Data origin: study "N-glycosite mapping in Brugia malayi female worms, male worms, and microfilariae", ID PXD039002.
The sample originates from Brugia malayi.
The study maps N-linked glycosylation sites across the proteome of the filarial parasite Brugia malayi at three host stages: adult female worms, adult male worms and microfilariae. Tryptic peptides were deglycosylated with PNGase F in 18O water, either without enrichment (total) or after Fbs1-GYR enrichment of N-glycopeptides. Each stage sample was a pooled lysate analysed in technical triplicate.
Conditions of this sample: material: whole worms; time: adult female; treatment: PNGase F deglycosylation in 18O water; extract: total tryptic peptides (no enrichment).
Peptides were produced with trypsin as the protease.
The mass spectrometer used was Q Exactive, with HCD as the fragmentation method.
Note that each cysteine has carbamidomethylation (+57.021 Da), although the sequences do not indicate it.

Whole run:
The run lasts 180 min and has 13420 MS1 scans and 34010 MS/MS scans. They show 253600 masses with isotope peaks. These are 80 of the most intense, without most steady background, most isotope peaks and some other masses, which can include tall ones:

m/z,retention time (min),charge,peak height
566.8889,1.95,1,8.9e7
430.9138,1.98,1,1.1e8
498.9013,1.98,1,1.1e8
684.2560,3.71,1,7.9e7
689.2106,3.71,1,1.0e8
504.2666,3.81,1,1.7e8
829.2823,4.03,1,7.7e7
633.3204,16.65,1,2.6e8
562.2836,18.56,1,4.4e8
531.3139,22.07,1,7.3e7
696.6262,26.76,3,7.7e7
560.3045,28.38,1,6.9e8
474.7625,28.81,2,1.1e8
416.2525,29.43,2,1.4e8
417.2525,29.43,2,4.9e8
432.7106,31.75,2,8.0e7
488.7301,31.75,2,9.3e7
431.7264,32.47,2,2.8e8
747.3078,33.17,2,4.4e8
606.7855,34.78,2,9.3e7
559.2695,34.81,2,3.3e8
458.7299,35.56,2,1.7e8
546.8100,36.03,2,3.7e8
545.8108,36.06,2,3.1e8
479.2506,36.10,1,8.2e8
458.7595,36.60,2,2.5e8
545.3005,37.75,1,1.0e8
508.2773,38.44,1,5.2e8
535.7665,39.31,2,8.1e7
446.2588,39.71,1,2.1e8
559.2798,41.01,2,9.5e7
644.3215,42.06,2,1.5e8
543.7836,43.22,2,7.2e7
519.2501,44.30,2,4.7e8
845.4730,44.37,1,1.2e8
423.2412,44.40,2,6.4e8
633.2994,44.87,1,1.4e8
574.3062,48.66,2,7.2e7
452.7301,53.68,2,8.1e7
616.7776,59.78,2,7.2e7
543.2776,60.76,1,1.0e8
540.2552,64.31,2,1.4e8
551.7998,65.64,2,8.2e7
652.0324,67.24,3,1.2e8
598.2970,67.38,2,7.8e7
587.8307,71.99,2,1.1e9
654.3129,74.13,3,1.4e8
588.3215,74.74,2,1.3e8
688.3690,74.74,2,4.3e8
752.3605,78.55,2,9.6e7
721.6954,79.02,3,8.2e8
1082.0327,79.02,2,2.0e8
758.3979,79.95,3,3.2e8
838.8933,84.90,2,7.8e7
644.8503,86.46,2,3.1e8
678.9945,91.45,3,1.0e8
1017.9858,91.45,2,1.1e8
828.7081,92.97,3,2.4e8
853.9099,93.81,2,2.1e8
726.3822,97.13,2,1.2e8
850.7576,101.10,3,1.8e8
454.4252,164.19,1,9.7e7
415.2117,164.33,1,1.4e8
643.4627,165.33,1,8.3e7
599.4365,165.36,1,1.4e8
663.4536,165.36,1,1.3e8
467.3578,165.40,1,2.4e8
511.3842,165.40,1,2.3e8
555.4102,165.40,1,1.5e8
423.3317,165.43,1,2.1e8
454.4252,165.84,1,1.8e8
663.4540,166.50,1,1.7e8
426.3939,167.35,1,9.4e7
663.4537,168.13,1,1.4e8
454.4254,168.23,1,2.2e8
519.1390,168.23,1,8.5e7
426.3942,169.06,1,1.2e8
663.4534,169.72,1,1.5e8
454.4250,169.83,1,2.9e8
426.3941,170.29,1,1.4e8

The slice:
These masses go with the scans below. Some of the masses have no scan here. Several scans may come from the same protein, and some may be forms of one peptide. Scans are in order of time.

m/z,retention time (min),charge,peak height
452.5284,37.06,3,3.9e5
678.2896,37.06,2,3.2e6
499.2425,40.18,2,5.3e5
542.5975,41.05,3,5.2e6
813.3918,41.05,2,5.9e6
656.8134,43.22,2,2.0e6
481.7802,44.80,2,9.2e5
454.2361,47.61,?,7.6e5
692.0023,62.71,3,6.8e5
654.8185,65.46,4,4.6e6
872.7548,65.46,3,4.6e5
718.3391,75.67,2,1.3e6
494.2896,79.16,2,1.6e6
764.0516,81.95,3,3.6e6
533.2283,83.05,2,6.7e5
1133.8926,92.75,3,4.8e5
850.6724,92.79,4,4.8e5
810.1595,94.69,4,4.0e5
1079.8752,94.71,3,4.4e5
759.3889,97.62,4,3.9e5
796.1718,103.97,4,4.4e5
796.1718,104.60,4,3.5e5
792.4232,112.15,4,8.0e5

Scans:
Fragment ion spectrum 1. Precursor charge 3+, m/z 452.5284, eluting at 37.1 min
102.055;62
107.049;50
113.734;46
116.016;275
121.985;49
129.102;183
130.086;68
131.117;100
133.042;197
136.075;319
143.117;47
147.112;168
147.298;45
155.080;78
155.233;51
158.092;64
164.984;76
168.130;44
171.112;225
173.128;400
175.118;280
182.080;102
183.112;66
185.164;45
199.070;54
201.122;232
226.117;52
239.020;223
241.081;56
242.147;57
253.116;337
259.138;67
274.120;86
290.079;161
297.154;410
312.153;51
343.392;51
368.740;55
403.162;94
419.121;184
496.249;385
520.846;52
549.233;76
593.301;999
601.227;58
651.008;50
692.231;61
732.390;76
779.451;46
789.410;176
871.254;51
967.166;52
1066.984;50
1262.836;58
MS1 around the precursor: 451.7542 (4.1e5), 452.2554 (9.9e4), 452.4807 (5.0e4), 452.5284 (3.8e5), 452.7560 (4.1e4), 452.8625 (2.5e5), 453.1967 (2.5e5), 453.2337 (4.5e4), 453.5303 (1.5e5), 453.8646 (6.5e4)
Suggested sequence: LCEECAPGYTR
Match confidence: secure, 99%
Peaks accounted for: 102.055 [Imm-E]; 133.042 [Imm-C(cam)]; 136.075 [Imm-Y]; 158.092 [y1-NH3]; 175.118 [y1]; 226.117 [int. APG]; 259.138 [y2-NH3]; 274.120 [b2]; 297.154 [y5(2+)]; 403.162 [b3]; 419.121 [int. CEE]; 496.249 [y4]; 593.301 [y5]; 692.231 [b5]

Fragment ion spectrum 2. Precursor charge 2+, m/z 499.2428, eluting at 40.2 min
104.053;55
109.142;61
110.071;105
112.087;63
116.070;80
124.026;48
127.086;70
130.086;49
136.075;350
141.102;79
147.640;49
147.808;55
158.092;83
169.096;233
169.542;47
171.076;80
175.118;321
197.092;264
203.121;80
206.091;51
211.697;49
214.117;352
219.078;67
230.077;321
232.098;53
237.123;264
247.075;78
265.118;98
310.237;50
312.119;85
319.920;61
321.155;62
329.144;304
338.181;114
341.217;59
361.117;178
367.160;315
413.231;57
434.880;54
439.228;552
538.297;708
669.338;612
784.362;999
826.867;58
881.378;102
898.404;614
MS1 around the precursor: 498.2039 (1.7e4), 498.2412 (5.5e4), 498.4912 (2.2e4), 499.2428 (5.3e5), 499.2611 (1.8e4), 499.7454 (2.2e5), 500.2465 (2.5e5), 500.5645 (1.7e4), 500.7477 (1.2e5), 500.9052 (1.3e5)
Suggested sequence: VNDMVTYR
Match confidence: secure, 99%
Peaks accounted for: 104.053 [Imm-M]; 112.087 [Imm-R-NH3]; 136.075 [Imm-Y]; 158.092 [y1-NH3]; 175.118 [y1]; 197.092 [b2-NH3]; 214.117 [b2]; 219.078 [int. DM-CO]; 230.077 [int. ND]; 237.123 [int. TY-CO]; 247.075 [int. DM]; 265.118 [int. TY]; 312.119 [b3-NH3]; 321.155 [y2-NH3]; 329.144 [b3]; 338.181 [y2]; 361.117 [int. NDM]; 439.228 [y3]; 538.297 [y4]; 669.338 [y5]; 784.362 [y6]; 881.378 [y7-NH3]; 898.404 [y7]

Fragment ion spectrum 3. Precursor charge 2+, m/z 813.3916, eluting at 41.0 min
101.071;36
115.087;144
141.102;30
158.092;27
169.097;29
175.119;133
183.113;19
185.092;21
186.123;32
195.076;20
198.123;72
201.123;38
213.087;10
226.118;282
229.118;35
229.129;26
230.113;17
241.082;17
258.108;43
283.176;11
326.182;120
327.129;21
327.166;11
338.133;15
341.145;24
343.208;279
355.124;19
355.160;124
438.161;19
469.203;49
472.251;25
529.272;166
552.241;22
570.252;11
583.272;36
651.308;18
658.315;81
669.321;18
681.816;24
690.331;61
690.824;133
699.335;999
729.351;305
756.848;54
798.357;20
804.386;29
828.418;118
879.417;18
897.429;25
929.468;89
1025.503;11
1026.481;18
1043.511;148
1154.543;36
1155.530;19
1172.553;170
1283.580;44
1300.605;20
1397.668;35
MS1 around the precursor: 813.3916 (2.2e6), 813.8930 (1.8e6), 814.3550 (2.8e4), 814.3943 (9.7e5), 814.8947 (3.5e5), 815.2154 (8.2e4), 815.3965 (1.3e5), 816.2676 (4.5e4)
Suggested sequence: IDPQENTVAEGEPAR
Match confidence: secure, 99%
Peaks accounted for: 101.071 [Imm-Q]; 141.102 [int. PA-CO]; 158.092 [y1-NH3]; 169.097 [int. PA]; 175.119 [y1]; 185.092 [int. DP-CO]; 198.123 [int. PQ-CO]; 201.123 [a2]; 213.087 [int. DP]; 226.118 [int. PQ]; 229.118 [b2]; 229.129 [y2-NH3]; 230.113 [int. QE-CO]; 258.108 [int. QE]; 326.182 [y3-NH3]; 341.145 [int. DPQ]; 343.208 [y3]; 355.160 [int. PQE]; 469.203 [int. PQEN]; 472.251 [y4]; 529.272 [y5]; 570.252 [int. PQENT]; 583.272 [b5]; 658.315 [y6]; 669.321 [int. PQENTV]; 690.331 [y13-H2O(2+)]; 690.824 [y13-NH3(2+)]; 699.335 [y13(2+)]; 729.351 [y7]; 756.848 [y14(2+)]; 798.357 [b7]; 804.386 [precursor-H2O(2+)]; 828.418 [y8]; 879.417 [b8-H2O]; 897.429 [b8]; 929.468 [y9]; 1025.503 [y10-H2O]; 1026.481 [y10-NH3]; 1043.511 [y10]; 1155.530 [y11-NH3]; 1172.553 [y11]; 1283.580 [b12]; 1300.605 [y12]; 1397.668 [y13]

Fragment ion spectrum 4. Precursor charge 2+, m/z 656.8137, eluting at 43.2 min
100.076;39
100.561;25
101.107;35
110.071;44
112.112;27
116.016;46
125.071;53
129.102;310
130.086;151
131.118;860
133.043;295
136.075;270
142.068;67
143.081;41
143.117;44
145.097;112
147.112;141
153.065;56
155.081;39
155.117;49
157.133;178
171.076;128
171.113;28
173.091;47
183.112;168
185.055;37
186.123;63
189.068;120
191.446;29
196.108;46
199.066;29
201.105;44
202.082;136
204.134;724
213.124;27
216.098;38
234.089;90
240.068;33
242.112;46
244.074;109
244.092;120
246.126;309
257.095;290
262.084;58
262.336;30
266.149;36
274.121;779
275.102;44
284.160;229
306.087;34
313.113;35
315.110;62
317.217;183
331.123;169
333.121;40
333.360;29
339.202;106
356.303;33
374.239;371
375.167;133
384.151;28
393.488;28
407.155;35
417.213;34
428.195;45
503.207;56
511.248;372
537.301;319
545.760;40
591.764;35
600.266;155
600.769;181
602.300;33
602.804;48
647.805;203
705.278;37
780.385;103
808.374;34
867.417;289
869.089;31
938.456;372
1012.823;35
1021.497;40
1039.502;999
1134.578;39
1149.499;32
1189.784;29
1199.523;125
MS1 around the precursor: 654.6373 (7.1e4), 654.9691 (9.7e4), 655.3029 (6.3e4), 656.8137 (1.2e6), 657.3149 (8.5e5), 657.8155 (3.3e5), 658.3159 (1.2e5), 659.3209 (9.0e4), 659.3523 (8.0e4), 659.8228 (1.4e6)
Suggested sequence: ICTASNEYGIGK
Match confidence: secure, 99%
Peaks accounted for: 101.107 [Imm-K]; 129.102 [y1-H2O]; 130.086 [y1-NH3]; 133.043 [Imm-C(cam)]; 136.075 [Imm-Y]; 143.117 [int. GI-CO]; 145.097 [int. TA-CO]; 147.112 [y1]; 155.081 [int. TA-H2O]; 171.113 [int. GI]; 173.091 [int. TA]; 186.123 [y2-H2O]; 202.082 [int. SN]; 204.134 [y2]; 216.098 [int. NE-CO]; 234.089 [int. CT-CO]; 244.074 [int. CT-H2O]; 244.092 [int. NE]; 246.126 [a2]; 262.084 [int. CT]; 274.121 [b2]; 313.113 [int. SNE-H2O]; 315.110 [int. CTA-H2O]; 317.217 [y3]; 331.123 [int. SNE]; 333.121 [int. CTA]; 374.239 [y4]; 375.167 [b3]; 407.155 [int. NEY]; 428.195 [b4-H2O]; 511.248 [y10-H2O(2+)]; 537.301 [y5]; 600.266 [y11(2+)]; 600.769 [y11(2+) 13C]; 647.805 [precursor-H2O(2+)]; 780.385 [y7]; 867.417 [y8]; 938.456 [y9]; 1021.497 [y10-H2O]; 1039.502 [y10]; 1199.523 [y11]

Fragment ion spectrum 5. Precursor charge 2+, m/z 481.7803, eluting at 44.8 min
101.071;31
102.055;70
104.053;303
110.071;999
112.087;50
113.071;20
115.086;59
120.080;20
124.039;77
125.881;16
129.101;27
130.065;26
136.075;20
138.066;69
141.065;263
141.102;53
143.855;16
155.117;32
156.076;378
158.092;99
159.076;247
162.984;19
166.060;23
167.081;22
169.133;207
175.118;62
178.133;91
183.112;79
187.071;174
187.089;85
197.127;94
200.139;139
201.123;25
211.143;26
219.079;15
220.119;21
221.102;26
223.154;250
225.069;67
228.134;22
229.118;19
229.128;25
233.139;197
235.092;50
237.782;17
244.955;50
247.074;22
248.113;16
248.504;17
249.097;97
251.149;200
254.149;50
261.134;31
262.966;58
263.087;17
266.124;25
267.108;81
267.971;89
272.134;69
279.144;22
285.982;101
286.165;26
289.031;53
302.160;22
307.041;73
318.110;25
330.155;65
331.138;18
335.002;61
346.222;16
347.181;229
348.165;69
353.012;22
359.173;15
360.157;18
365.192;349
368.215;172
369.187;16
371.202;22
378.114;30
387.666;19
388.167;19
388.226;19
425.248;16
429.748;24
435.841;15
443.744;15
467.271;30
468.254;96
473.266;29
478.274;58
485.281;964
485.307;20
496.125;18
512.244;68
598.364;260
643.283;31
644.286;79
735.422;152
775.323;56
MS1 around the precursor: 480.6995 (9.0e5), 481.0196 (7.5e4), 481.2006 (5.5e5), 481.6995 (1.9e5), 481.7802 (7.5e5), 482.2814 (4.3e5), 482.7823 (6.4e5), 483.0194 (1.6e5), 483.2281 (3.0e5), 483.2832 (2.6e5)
Suggested sequence: NLHIPVGGR
Match confidence: secure, 99%
Peaks accounted for: 110.071 [Imm-H]; 112.087 [Imm-R-NH3]; 158.092 [y1-NH3]; 169.133 [int. PV-CO]; 175.118 [y1]; 197.127 [int. PV]; 200.139 [a2]; 211.143 [int. IP]; 223.154 [int. LH-CO]; 228.134 [b2]; 251.149 [int. LH]; 254.149 [int. PVG]; 272.134 [y3-NH3]; 347.181 [b3-H2O]; 348.165 [b3-NH3]; 365.192 [b3]; 368.215 [y7(2+)]; 371.202 [y4-NH3]; 388.226 [y4]; 468.254 [y5-NH3]; 473.266 [precursor-NH3(2+)]; 478.274 [b4]; 485.281 [y5]; 598.364 [y6]; 735.422 [y7]

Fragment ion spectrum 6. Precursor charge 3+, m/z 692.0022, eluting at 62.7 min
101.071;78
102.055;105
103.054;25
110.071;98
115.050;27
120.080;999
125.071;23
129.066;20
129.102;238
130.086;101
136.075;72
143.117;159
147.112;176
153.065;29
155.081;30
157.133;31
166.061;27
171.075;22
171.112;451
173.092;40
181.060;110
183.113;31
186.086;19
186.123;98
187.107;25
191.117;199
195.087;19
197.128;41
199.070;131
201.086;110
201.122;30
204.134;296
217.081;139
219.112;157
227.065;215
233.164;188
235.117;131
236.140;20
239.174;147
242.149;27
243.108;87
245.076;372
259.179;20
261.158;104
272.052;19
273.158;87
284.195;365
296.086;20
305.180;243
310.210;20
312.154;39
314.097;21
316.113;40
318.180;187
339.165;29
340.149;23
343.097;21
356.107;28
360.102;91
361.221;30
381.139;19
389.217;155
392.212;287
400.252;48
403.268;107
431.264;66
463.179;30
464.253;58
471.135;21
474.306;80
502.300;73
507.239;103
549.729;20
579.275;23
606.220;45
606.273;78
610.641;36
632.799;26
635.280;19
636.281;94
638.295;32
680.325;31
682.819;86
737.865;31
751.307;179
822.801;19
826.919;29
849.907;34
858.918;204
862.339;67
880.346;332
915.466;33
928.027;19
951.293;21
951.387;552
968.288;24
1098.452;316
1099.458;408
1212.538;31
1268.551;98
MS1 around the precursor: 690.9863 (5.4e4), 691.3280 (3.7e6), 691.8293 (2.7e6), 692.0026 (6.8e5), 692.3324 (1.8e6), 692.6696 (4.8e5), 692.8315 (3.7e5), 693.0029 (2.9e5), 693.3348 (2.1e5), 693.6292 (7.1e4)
Suggested sequence: EDIGGQLPHGVYQTDGM[+15.9949]LK
Match confidence: probable, 90%
Peaks accounted for: 101.071 [Imm-Q]; 102.055 [a1]; 110.071 [Imm-H]; 129.102 [y1-H2O]; 130.086 [y1-NH3]; 136.075 [Imm-Y]; 147.112 [y1]; 217.081 [a2]; 227.065 [b2-H2O]; 245.076 [b2]; 340.149 [b3-H2O]; 389.217 [y3-H2O]; 400.252 [y4-CH4SO]; 464.253 [y4]; 579.275 [y5]; 610.641 [y17(3+)]; 632.799 [y11(2+)]; 680.325 [y6]; 737.865 [y13(2+)]; 826.919 [y16-CH4SO(2+)]; 849.907 [y16-H2O(2+)]; 858.918 [y16(2+)]; 915.466 [y17(2+)]
Probably mixed in: IGLFAEDEDSTGK/2 at m/z 691.33, with 171.112 [b2]; 204.134 [y2]; 284.195 [b3]; 305.180 [y3]; 392.212 [y4]; 431.264 [b4]; 502.300 [b5]; 507.239 [y5]; 636.281 [y6]; 751.307 [y7]; 880.346 [y8]; 951.387 [y9]; 1098.452 [y10]; 1268.551 [y12]

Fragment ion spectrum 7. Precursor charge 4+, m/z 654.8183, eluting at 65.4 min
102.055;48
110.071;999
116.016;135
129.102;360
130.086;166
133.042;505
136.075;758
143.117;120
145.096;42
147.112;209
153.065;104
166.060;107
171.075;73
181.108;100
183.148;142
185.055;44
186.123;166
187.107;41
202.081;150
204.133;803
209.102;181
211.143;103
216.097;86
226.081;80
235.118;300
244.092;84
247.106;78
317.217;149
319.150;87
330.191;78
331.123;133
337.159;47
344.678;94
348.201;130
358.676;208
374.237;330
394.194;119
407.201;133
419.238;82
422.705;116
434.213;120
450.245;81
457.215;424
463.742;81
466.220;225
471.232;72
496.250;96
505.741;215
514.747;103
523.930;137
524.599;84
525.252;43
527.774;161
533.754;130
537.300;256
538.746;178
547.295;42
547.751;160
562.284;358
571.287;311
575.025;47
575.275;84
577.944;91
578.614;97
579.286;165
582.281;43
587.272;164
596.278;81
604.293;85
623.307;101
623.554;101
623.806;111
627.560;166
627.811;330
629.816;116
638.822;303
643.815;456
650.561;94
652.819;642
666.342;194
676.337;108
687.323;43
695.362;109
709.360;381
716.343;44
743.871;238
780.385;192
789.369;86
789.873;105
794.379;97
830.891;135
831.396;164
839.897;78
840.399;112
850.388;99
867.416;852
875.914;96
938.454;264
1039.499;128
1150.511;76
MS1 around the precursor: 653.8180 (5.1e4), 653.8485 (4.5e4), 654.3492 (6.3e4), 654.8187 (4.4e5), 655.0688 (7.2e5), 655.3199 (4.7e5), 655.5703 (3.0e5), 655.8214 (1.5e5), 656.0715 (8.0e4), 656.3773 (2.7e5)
Against scan 4, the neutral mass is about 1303.63 Da heavier. Shared peaks include that scan's y2, y3, y4, y5, y7, y8, y9 and y10.
Suggested sequence: IPHAQLEHAGSYICTASNEYGIGK
Match confidence: secure, 99%
Peaks accounted for: 102.055 [Imm-E]; 110.071 [Imm-H]; 129.102 [y1-H2O]; 130.086 [y1-NH3]; 133.042 [Imm-C(cam)]; 136.075 [Imm-Y]; 147.112 [y1]; 181.108 [int. HA-CO]; 183.148 [a2]; 186.123 [y2-H2O]; 187.107 [y2-NH3]; 202.081 [int. SN]; 204.133 [y2]; 209.102 [int. HA]; 211.143 [b2]; 216.097 [int. AGS]; 226.081 [int. NE-H2O]; 235.118 [int. PH]; 244.092 [int. NE]; 317.217 [y3]; 330.191 [b3-H2O]; 331.123 [int. SNE]; 337.159 [int. HAQ]; 348.201 [b3]; 374.237 [y4]; 419.238 [b4]; 434.213 [y8(2+)]; 450.245 [int. HAQL]; 463.742 [b8(2+)]; 527.774 [b10(2+)]; 537.300 [y5]; 547.295 [b5]; 562.284 [b11-H2O(2+)]; 571.287 [b11(2+)]; 643.815 [b12-H2O(2+)]; 650.561 [precursor-NH3(4+)]; 652.819 [b12(2+)]; 666.342 [y6]; 676.337 [int. PHAQLE]; 709.360 [b13(2+)]; 780.385 [y7]; 789.369 [b14(2+)]; 789.873 [b14(2+) 13C]; 830.891 [b15-H2O(2+)]; 831.396 [b15-H2O(2+) 13C]; 839.897 [b15(2+)]; 840.399 [b15(2+) 13C]; 850.388 [y8-NH3]; 867.416 [y8]; 938.454 [y9]; 1039.499 [y10]; 1150.511 [b21(2+)]

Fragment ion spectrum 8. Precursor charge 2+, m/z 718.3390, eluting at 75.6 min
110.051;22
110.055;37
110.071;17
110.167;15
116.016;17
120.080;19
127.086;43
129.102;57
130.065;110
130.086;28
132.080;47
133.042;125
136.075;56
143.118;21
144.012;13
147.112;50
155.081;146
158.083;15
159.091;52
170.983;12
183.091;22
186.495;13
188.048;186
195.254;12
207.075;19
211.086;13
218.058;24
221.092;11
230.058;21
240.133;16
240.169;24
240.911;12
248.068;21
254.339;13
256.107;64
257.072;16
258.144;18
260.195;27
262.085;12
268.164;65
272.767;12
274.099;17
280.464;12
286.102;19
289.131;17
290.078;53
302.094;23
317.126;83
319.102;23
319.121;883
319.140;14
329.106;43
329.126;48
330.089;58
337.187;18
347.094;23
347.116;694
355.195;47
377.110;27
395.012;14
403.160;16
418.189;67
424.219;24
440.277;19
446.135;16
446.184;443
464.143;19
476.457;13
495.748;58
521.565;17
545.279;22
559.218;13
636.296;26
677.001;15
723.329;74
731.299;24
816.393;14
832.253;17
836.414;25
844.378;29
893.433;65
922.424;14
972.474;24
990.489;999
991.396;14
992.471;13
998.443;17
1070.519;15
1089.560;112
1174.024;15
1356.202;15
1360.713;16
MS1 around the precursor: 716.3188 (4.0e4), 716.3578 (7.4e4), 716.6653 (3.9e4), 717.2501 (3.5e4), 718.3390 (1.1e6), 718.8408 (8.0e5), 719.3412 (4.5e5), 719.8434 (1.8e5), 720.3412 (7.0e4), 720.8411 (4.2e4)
Suggested sequence: CWVPGLSSCELK
Match confidence: secure, 99%
Peaks accounted for: 127.086 [int. PG-CO]; 129.102 [y1-H2O]; 130.086 [y1-NH3]; 133.042 [a1]; 147.112 [y1]; 155.081 [int. PG]; 159.091 [Imm-W]; 230.058 [int. SC-H2O]; 240.133 [int. GLS-H2O]; 248.068 [int. SC]; 258.144 [int. GLS]; 260.195 [y2]; 262.085 [int. CE-CO]; 268.164 [int. PGL]; 290.078 [int. CE]; 319.121 [a2]; 329.106 [b2-H2O]; 347.116 [b2]; 355.195 [int. PGLS]; 377.110 [int. SCE]; 403.160 [int. CEL]; 418.189 [a3]; 446.184 [b3]; 464.143 [int. SSCE]; 495.748 [y9(2+)]; 545.279 [y10(2+)]; 636.296 [y5]; 723.329 [y6]; 836.414 [y7]; 893.433 [y8]; 972.474 [y9-H2O]; 990.489 [y9]; 1089.560 [y10]

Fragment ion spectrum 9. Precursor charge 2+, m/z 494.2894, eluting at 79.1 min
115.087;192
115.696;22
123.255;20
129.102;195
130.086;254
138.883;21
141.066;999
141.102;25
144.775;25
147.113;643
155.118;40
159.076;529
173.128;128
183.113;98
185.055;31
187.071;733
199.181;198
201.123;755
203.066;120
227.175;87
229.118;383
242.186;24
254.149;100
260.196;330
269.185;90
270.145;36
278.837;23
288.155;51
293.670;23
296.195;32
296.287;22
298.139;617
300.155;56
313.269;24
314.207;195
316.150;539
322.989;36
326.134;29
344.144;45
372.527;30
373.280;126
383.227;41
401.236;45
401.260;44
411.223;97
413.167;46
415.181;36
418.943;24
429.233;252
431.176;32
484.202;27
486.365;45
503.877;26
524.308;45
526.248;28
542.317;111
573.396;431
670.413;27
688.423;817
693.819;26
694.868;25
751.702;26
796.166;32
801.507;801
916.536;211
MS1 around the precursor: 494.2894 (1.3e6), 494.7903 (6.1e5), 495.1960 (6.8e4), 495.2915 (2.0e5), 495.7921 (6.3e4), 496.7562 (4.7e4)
Suggested sequence: ADLDSLLIK
Match confidence: secure, 99%
Peaks accounted for: 129.102 [y1-H2O]; 130.086 [y1-NH3]; 147.113 [y1]; 159.076 [a2]; 173.128 [int. SL-CO]; 183.113 [int. SL-H2O]; 185.055 [int. DS-H2O]; 187.071 [b2]; 199.181 [int. LL-CO]; 201.123 [int. SL]; 203.066 [int. DS]; 227.175 [int. LL]; 229.118 [int. DL]; 242.186 [y2-H2O]; 260.196 [y2]; 296.195 [int. SLL-H2O]; 298.139 [int. LDS-H2O]; 300.155 [b3]; 314.207 [int. SLL]; 316.150 [int. LDS]; 344.144 [int. DLD]; 373.280 [y3]; 401.260 [y7(2+)]; 415.181 [b4]; 429.233 [int. LDSL]; 431.176 [int. DLDS]; 484.202 [b5-H2O]; 486.365 [y4]; 573.396 [y5]; 670.413 [y6-H2O]; 688.423 [y6]; 801.507 [y7]; 916.536 [y8]

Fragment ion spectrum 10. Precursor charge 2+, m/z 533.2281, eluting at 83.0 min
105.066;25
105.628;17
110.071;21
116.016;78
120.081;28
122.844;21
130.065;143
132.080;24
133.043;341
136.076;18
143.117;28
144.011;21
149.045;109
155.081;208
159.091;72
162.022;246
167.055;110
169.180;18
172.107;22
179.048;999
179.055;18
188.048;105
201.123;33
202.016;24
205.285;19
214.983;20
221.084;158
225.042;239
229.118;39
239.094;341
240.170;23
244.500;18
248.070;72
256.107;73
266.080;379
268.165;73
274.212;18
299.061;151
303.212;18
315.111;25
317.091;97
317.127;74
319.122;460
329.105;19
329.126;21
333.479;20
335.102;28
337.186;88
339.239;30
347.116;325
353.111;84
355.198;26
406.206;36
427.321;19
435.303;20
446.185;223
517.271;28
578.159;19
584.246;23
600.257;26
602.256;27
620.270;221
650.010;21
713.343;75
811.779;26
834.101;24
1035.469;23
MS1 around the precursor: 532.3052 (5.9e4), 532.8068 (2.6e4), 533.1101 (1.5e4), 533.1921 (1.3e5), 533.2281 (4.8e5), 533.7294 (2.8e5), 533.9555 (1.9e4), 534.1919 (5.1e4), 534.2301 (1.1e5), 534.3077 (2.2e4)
Against scan 8, this peptide measures about 370.22 Da lighter. Recurring here: scan 8's b2 and b3. Shifted by that mass: scan 8's y5 to 266.080 (y2 here), y6 to 353.111 (y3 here), y9 to 620.270 (y6 here).
Suggested sequence: CWVPGLSSC
Match confidence: secure, 99%
Peaks accounted for: 133.043 [a1]; 155.081 [int. PG]; 159.091 [Imm-W]; 179.048 [y1]; 201.123 [int. LS]; 248.070 [y2-H2O]; 266.080 [y2]; 268.165 [int. PGL]; 319.122 [a2]; 329.105 [b2-H2O]; 335.102 [y3-H2O]; 347.116 [b2]; 353.111 [y3]; 355.198 [int. PGLS]; 446.185 [b3]; 600.257 [b5]; 602.256 [y6-H2O]; 620.270 [y6]; 713.343 [b6]

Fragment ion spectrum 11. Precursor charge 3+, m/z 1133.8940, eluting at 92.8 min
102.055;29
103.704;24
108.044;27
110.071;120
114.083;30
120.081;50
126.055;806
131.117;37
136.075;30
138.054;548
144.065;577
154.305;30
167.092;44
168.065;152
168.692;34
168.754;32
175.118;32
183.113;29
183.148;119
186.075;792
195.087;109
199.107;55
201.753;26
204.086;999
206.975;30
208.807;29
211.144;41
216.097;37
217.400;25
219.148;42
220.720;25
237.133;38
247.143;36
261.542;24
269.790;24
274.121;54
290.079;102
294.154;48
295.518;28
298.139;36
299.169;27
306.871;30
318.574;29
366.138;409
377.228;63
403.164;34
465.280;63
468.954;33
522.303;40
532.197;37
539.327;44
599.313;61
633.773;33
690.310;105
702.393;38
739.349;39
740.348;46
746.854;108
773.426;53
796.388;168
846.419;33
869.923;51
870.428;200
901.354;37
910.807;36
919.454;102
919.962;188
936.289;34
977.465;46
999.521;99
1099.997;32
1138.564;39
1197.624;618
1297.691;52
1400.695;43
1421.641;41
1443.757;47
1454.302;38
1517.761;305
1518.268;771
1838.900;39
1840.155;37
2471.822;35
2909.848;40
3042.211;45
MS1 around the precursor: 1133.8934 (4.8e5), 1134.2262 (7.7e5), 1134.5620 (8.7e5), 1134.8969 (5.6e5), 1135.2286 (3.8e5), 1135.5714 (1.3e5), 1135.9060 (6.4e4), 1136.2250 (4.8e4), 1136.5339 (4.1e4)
Suggested sequence: ICEPIGHVEETNIVFVPTPEAYGPPIR plus O-linked sugar of composition HexNAc1Hex1 (+365.132 Da), site not determined
Match confidence: probable, 90%
Peaks accounted for: 102.055 [Imm-E]; 110.071 [Imm-H]; 120.081 [Imm-F]; 136.075 [Imm-Y]; 138.054 [oxonium HexNAc fragment]; 144.065 [oxonium HexNAc fragment]; 167.092 [int. GH-CO]; 168.065 [oxonium HexNAc-2H2O]; 175.118 [y1]; 183.148 [int. PI-CO]; 186.075 [oxonium HexNAc-H2O]; 195.087 [int. GH]; 199.107 [int. PT]; 204.086 [oxonium HexNAc]; 211.144 [int. PI]; 216.097 [int. TN]; 219.148 [int. VF-CO]; 237.133 [int. HV]; 247.143 [int. VF]; 274.121 [b2]; 290.079 [int. CE]; 294.154 [int. GHV]; 298.139 [int. PEA]; 366.138 [oxonium HexHexNAc]; 403.164 [b3]; 465.280 [y4-NH3]; 522.303 [y5-NH3]; 539.327 [y5]; 599.313 [y11(2+)]; 690.310 [b12(2+)]; 702.393 [y6]; 746.854 [b13(2+)]; 773.426 [y7]; 796.388 [b14(2+)]; 869.923 [b15(2+)]; 919.454 [b16(2+)]; 919.962 [b16(2+) 13C]; 999.521 [y9]; 1197.624 [y11]; 1443.757 [y13]; 1517.761 [Y0(2+)]; 1518.268 [Y0(2+) 13C]

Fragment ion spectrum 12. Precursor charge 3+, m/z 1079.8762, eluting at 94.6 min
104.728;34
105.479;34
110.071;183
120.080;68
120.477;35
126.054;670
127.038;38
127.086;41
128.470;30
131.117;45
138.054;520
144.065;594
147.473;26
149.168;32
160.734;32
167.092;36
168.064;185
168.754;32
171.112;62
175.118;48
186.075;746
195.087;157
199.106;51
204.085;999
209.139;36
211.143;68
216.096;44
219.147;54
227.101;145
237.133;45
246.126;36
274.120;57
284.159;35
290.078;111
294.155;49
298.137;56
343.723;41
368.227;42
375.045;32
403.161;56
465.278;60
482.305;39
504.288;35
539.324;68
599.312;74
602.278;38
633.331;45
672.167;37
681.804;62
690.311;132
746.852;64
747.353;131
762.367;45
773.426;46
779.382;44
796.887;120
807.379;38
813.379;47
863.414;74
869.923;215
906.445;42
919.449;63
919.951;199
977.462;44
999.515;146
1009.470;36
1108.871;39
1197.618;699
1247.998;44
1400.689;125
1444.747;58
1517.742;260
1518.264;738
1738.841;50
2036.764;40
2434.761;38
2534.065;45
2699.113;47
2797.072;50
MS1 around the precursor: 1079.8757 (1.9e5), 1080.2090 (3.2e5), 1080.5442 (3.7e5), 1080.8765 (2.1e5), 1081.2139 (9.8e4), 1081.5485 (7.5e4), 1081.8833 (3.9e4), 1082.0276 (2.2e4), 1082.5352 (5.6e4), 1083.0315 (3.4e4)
Suggested sequence: ICEPIGHVEETNIVFVPTPEAYGPPIR with O-linked sugar of composition HexNAc1 (+203.079 Da); the site is not settled
Match confidence: probable, 90%
Peaks accounted for: 110.071 [Imm-H]; 120.080 [Imm-F]; 138.054 [oxonium HexNAc fragment]; 144.065 [oxonium HexNAc fragment]; 167.092 [int. GH-CO]; 168.064 [oxonium HexNAc-2H2O]; 171.112 [int. IG]; 175.118 [y1]; 186.075 [oxonium HexNAc-H2O]; 195.087 [int. GH]; 199.106 [int. PT]; 204.085 [oxonium HexNAc]; 209.139 [int. HV-CO]; 211.143 [int. PI]; 216.096 [int. TN]; 227.101 [int. EP]; 237.133 [int. HV]; 246.126 [a2]; 274.120 [b2]; 290.078 [int. CE]; 294.155 [int. GHV]; 298.137 [int. PEA]; 368.227 [y3-NH3]; 403.161 [b3]; 465.278 [y4-NH3]; 482.305 [y4]; 504.288 [int. PIGHV]; 539.324 [y5]; 599.312 [y11(2+)]; 633.331 [int. PIGHVE]; 681.804 [b12-NH3(2+)]; 690.311 [b12(2+)]; 746.852 [b13(2+)]; 773.426 [y7]; 779.382 [a7]; 807.379 [b7]; 869.923 [b15(2+)]; 906.445 [b8]; 919.449 [b16(2+)]; 999.515 [y9]; 1197.618 [y11]; 1517.742 [Y0(2+)]; 1738.841 [b15]

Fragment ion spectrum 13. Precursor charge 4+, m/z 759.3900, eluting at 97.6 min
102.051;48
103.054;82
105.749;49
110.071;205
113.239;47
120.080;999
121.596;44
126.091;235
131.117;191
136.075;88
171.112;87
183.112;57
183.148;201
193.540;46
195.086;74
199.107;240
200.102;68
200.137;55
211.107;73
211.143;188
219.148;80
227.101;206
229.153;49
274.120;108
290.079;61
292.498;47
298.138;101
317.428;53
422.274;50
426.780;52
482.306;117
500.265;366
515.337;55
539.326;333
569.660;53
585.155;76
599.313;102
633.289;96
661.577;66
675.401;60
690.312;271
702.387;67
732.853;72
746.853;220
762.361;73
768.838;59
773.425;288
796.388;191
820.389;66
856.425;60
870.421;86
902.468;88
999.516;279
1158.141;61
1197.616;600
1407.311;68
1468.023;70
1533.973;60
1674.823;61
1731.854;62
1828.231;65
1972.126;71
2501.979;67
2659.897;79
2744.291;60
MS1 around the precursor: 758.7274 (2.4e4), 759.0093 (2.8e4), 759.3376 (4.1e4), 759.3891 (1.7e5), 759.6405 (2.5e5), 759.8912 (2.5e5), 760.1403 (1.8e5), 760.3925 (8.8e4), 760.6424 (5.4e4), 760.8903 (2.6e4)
Suggested sequence: ICEPIGHVEETNIVFVPTPEAYGPPIR
Match confidence: probable, 90%
Peaks accounted for: 110.071 [Imm-H]; 120.080 [Imm-F]; 136.075 [Imm-Y]; 171.112 [int. IG]; 183.148 [int. PI-CO]; 195.086 [int. GH]; 199.107 [int. PT]; 211.143 [int. PI]; 227.101 [int. EP]; 274.120 [b2]; 290.079 [int. CE]; 298.138 [int. PEA]; 482.306 [y4]; 500.265 [y9(2+)]; 539.326 [y5]; 599.313 [y11(2+)]; 633.289 [b11(2+)]; 690.312 [b12(2+)]; 702.387 [y6]; 746.853 [b13(2+)]; 773.425 [y7]; 796.388 [b14(2+)]; 902.468 [y8]; 999.516 [y9]; 1197.616 [y11]

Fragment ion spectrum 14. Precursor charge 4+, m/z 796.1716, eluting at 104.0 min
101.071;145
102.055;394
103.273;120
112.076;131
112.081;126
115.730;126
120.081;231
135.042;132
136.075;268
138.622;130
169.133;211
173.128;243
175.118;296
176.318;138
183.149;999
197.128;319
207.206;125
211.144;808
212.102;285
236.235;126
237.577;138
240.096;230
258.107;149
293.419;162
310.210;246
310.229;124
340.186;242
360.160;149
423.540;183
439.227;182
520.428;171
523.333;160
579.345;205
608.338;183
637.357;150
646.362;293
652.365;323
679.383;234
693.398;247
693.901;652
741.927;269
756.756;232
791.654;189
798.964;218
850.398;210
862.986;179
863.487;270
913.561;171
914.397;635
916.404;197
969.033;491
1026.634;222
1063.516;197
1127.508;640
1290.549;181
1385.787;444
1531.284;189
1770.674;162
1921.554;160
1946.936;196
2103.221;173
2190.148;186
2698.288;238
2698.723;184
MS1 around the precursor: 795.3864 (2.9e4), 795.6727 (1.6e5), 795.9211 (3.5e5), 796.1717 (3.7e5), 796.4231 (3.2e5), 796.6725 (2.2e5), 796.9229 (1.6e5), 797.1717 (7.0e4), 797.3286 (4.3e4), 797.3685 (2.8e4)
Suggested sequence: IPVIGRPPPVMIDPLEQTVNVNDM[+15.9949]VTYR with an M+2 precursor
Match confidence: probable, 90%
Peaks accounted for: 101.071 [Imm-Q]; 102.055 [Imm-E]; 136.075 [Imm-Y]; 175.118 [y1]; 183.149 [a2]; 211.144 [b2]; 310.210 [b3]; 340.186 [int. PLE]; 360.160 [int. MID]; 439.227 [y3]; 523.333 [int. PVIGR]; 579.345 [b11(2+)]; 693.398 [b13(2+)]; 693.901 [b13(2+) 13C]; 741.927 [b14(2+)]; 850.398 [y7-CH4SO]; 862.986 [b16(2+)]; 863.487 [b16(2+) 13C]; 914.397 [y7]; 969.033 [b18-NH3(2+)]; 1026.634 [b10]; 1063.516 [y9-CH4SO]; 1127.508 [y9]; 1385.787 [b13]

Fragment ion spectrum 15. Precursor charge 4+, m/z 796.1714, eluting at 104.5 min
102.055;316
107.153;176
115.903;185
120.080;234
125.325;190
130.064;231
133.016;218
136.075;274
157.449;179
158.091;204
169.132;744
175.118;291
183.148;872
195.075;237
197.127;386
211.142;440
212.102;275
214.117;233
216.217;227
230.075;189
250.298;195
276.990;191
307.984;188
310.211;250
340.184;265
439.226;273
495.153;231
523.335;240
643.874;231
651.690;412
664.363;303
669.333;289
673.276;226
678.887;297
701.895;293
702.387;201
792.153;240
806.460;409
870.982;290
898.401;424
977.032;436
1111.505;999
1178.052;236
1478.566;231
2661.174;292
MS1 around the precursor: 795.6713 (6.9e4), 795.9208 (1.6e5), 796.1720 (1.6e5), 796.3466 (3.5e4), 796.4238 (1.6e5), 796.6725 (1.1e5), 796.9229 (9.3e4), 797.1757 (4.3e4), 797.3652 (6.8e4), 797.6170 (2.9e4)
Suggested sequence: IPVIGRPPPVM[+15.9949]IDPLEQTVNVNDMVTYR with an M+2 precursor
Match confidence: uncertain, 40%
Other possibilities: IPVIGRPPP[+15.9949]VMIDPLEQTVNVNDMVTYR with an M+2 precursor, outside chance, 15%; IPVIGRP[+15.9949]PPVMIDPLEQTVNVNDMVTYR with an M+2 precursor, outside chance, 15%; IPVIGRPP[+15.9949]PVMIDPLEQTVNVNDMVTYR with an M+2 precursor, outside chance, 15%
Peaks accounted for (best match): 102.055 [Imm-E]; 136.075 [Imm-Y]; 158.091 [y1-NH3]; 169.132 [int. PV-CO]; 175.118 [y1]; 183.148 [a2]; 197.127 [int. PV]; 211.142 [b2]; 214.117 [int. VN]; 230.075 [int. ND]; 310.211 [b3]; 340.184 [int. PLE]; 439.226 [y3]; 523.335 [int. PVIGR]; 669.333 [y5]; 806.460 [b15(2+)]; 870.982 [b16(2+)]; 898.401 [y7]; 1111.505 [y9]

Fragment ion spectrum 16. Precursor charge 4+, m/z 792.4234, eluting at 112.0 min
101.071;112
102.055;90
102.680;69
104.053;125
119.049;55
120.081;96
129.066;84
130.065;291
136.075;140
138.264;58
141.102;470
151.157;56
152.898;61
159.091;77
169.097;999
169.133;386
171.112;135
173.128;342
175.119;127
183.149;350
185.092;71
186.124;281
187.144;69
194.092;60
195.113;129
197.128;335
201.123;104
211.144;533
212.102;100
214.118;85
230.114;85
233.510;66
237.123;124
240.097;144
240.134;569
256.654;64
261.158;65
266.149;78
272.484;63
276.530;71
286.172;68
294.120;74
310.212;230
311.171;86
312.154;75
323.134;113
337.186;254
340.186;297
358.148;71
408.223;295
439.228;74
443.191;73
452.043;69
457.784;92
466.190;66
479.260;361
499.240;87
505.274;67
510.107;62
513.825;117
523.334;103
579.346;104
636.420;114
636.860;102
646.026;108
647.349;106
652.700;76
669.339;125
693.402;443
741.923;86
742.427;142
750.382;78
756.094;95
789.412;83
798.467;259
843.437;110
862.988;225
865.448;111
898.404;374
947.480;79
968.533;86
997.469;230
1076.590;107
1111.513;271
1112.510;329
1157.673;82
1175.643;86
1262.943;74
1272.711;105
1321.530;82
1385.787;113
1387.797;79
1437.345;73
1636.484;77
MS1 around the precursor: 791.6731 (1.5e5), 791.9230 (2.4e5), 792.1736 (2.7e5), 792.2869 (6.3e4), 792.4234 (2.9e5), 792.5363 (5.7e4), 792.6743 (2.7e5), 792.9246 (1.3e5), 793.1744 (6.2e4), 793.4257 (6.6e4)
Suggested sequence: IPVIGRPPPVMIDPLEQTVNVNDMVTYR with an M+3 precursor
Match confidence: secure, 98%
Peaks accounted for: 101.071 [Imm-Q]; 102.055 [Imm-E]; 104.053 [Imm-M]; 136.075 [Imm-Y]; 175.119 [y1]; 183.149 [a2]; 211.144 [b2]; 310.212 [b3]; 340.186 [int. PLE]; 439.228 [y3]; 499.240 [y8(2+)]; 513.825 [b10(2+)]; 523.334 [int. PVIGR]; 579.346 [b11(2+)]; 636.420 [b6]; 669.339 [y5]; 693.402 [b13(2+)]; 741.923 [b14(2+)]; 742.427 [b14(2+) 13C]; 798.467 [b15(2+)]; 862.988 [b16(2+)]; 898.404 [y7]; 968.533 [b18-H2O(2+)]; 997.469 [y8]; 1111.513 [y9]; 1112.510 [y9 13C]; 1157.673 [b11]; 1385.787 [b13]

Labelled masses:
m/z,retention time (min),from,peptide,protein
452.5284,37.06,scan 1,LCEECAPGYTR,"UNC-52/Perlecan, putative (A0A4E9FES7)"
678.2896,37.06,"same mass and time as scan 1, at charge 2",LCEECAPGYTR,"UNC-52/Perlecan, putative (A0A4E9FES7)"
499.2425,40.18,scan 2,VNDMVTYR,"UNC-52/Perlecan, putative (A0A4E9FES7)"
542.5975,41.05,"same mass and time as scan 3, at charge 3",IDPQENTVAEGEPAR,"UNC-52/Perlecan, putative (A0A4E9FES7)"
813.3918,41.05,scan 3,IDPQENTVAEGEPAR,"UNC-52/Perlecan, putative (A0A4E9FES7)"
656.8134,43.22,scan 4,ICTASNEYGIGK,"UNC-52/Perlecan, putative (A0A4E9FES7)"
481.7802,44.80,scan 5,NLHIPVGGR,"UNC-52/Perlecan, putative (A0A4E9FES7)"
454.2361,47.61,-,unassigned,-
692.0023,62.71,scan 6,EDIGGQLPHGVYQTDGM[+15.9949]LK,"UNC-52/Perlecan, putative (A0A4E9FES7)"
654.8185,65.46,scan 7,IPHAQLEHAGSYICTASNEYGIGK,"UNC-52/Perlecan, putative (A0A4E9FES7)"
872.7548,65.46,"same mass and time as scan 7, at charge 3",IPHAQLEHAGSYICTASNEYGIGK,"UNC-52/Perlecan, putative (A0A4E9FES7)"
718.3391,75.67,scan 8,CWVPGLSSCELK,"UNC-52/Perlecan, putative (A0A4E9FES7)"
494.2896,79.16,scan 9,ADLDSLLIK,"UNC-52/Perlecan, putative (A0A4E9FES7)"
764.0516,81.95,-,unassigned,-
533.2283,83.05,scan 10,CWVPGLSSC,"UNC-52/Perlecan, putative (A0A4E9FES7)"
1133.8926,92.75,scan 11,"ICEPIGHVEETNIVFVPTPEAYGPPIR plus O-linked sugar of composition HexNAc1Hex1 (+365.132 Da), site not determined","UNC-52/Perlecan, putative (A0A4E9FES7)"
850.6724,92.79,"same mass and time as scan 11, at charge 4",ICEPIGHVEETNIVFVPTPEAYGPPIR with O-linked sugar of composition HexNAc1Hex1 (+365.132 Da) (unlocalised),"UNC-52/Perlecan, putative (A0A4E9FES7)"
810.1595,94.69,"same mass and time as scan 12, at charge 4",ICEPIGHVEETNIVFVPTPEAYGPPIR + O-linked sugar of composition HexNAc1 (+203.079 Da) (site open),"UNC-52/Perlecan, putative (A0A4E9FES7)"
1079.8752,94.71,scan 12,ICEPIGHVEETNIVFVPTPEAYGPPIR with O-linked sugar of composition HexNAc1 (+203.079 Da); the site is not settled,"UNC-52/Perlecan, putative (A0A4E9FES7)"
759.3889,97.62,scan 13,ICEPIGHVEETNIVFVPTPEAYGPPIR,"UNC-52/Perlecan, putative (A0A4E9FES7)"
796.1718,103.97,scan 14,IPVIGRPPPVMIDPLEQTVNVNDM[+15.9949]VTYR with an M+2 precursor,"UNC-52/Perlecan, putative (A0A4E9FES7)"
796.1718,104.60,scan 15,IPVIGRPPPVM[+15.9949]IDPLEQTVNVNDMVTYR with an M+2 precursor (site uncertain),"UNC-52/Perlecan, putative (A0A4E9FES7)"
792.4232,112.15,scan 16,IPVIGRPPPVMIDPLEQTVNVNDMVTYR with an M+3 precursor,"UNC-52/Perlecan, putative (A0A4E9FES7)"

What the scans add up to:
- Scans 1, 2, 3, 4, 5, 6, 7, 8, 9, 10, 11, 12, 13, 14, 15 and 16: 12 peptides of UNC-52/Perlecan, putative (Bm8494, A0A4E9FES7). These scans cover residues 871-879, 1083-1093, 1105-1131, 1139-1147, 1223-1262, 1266-1308 and 1325-1339 of its 3391 residues.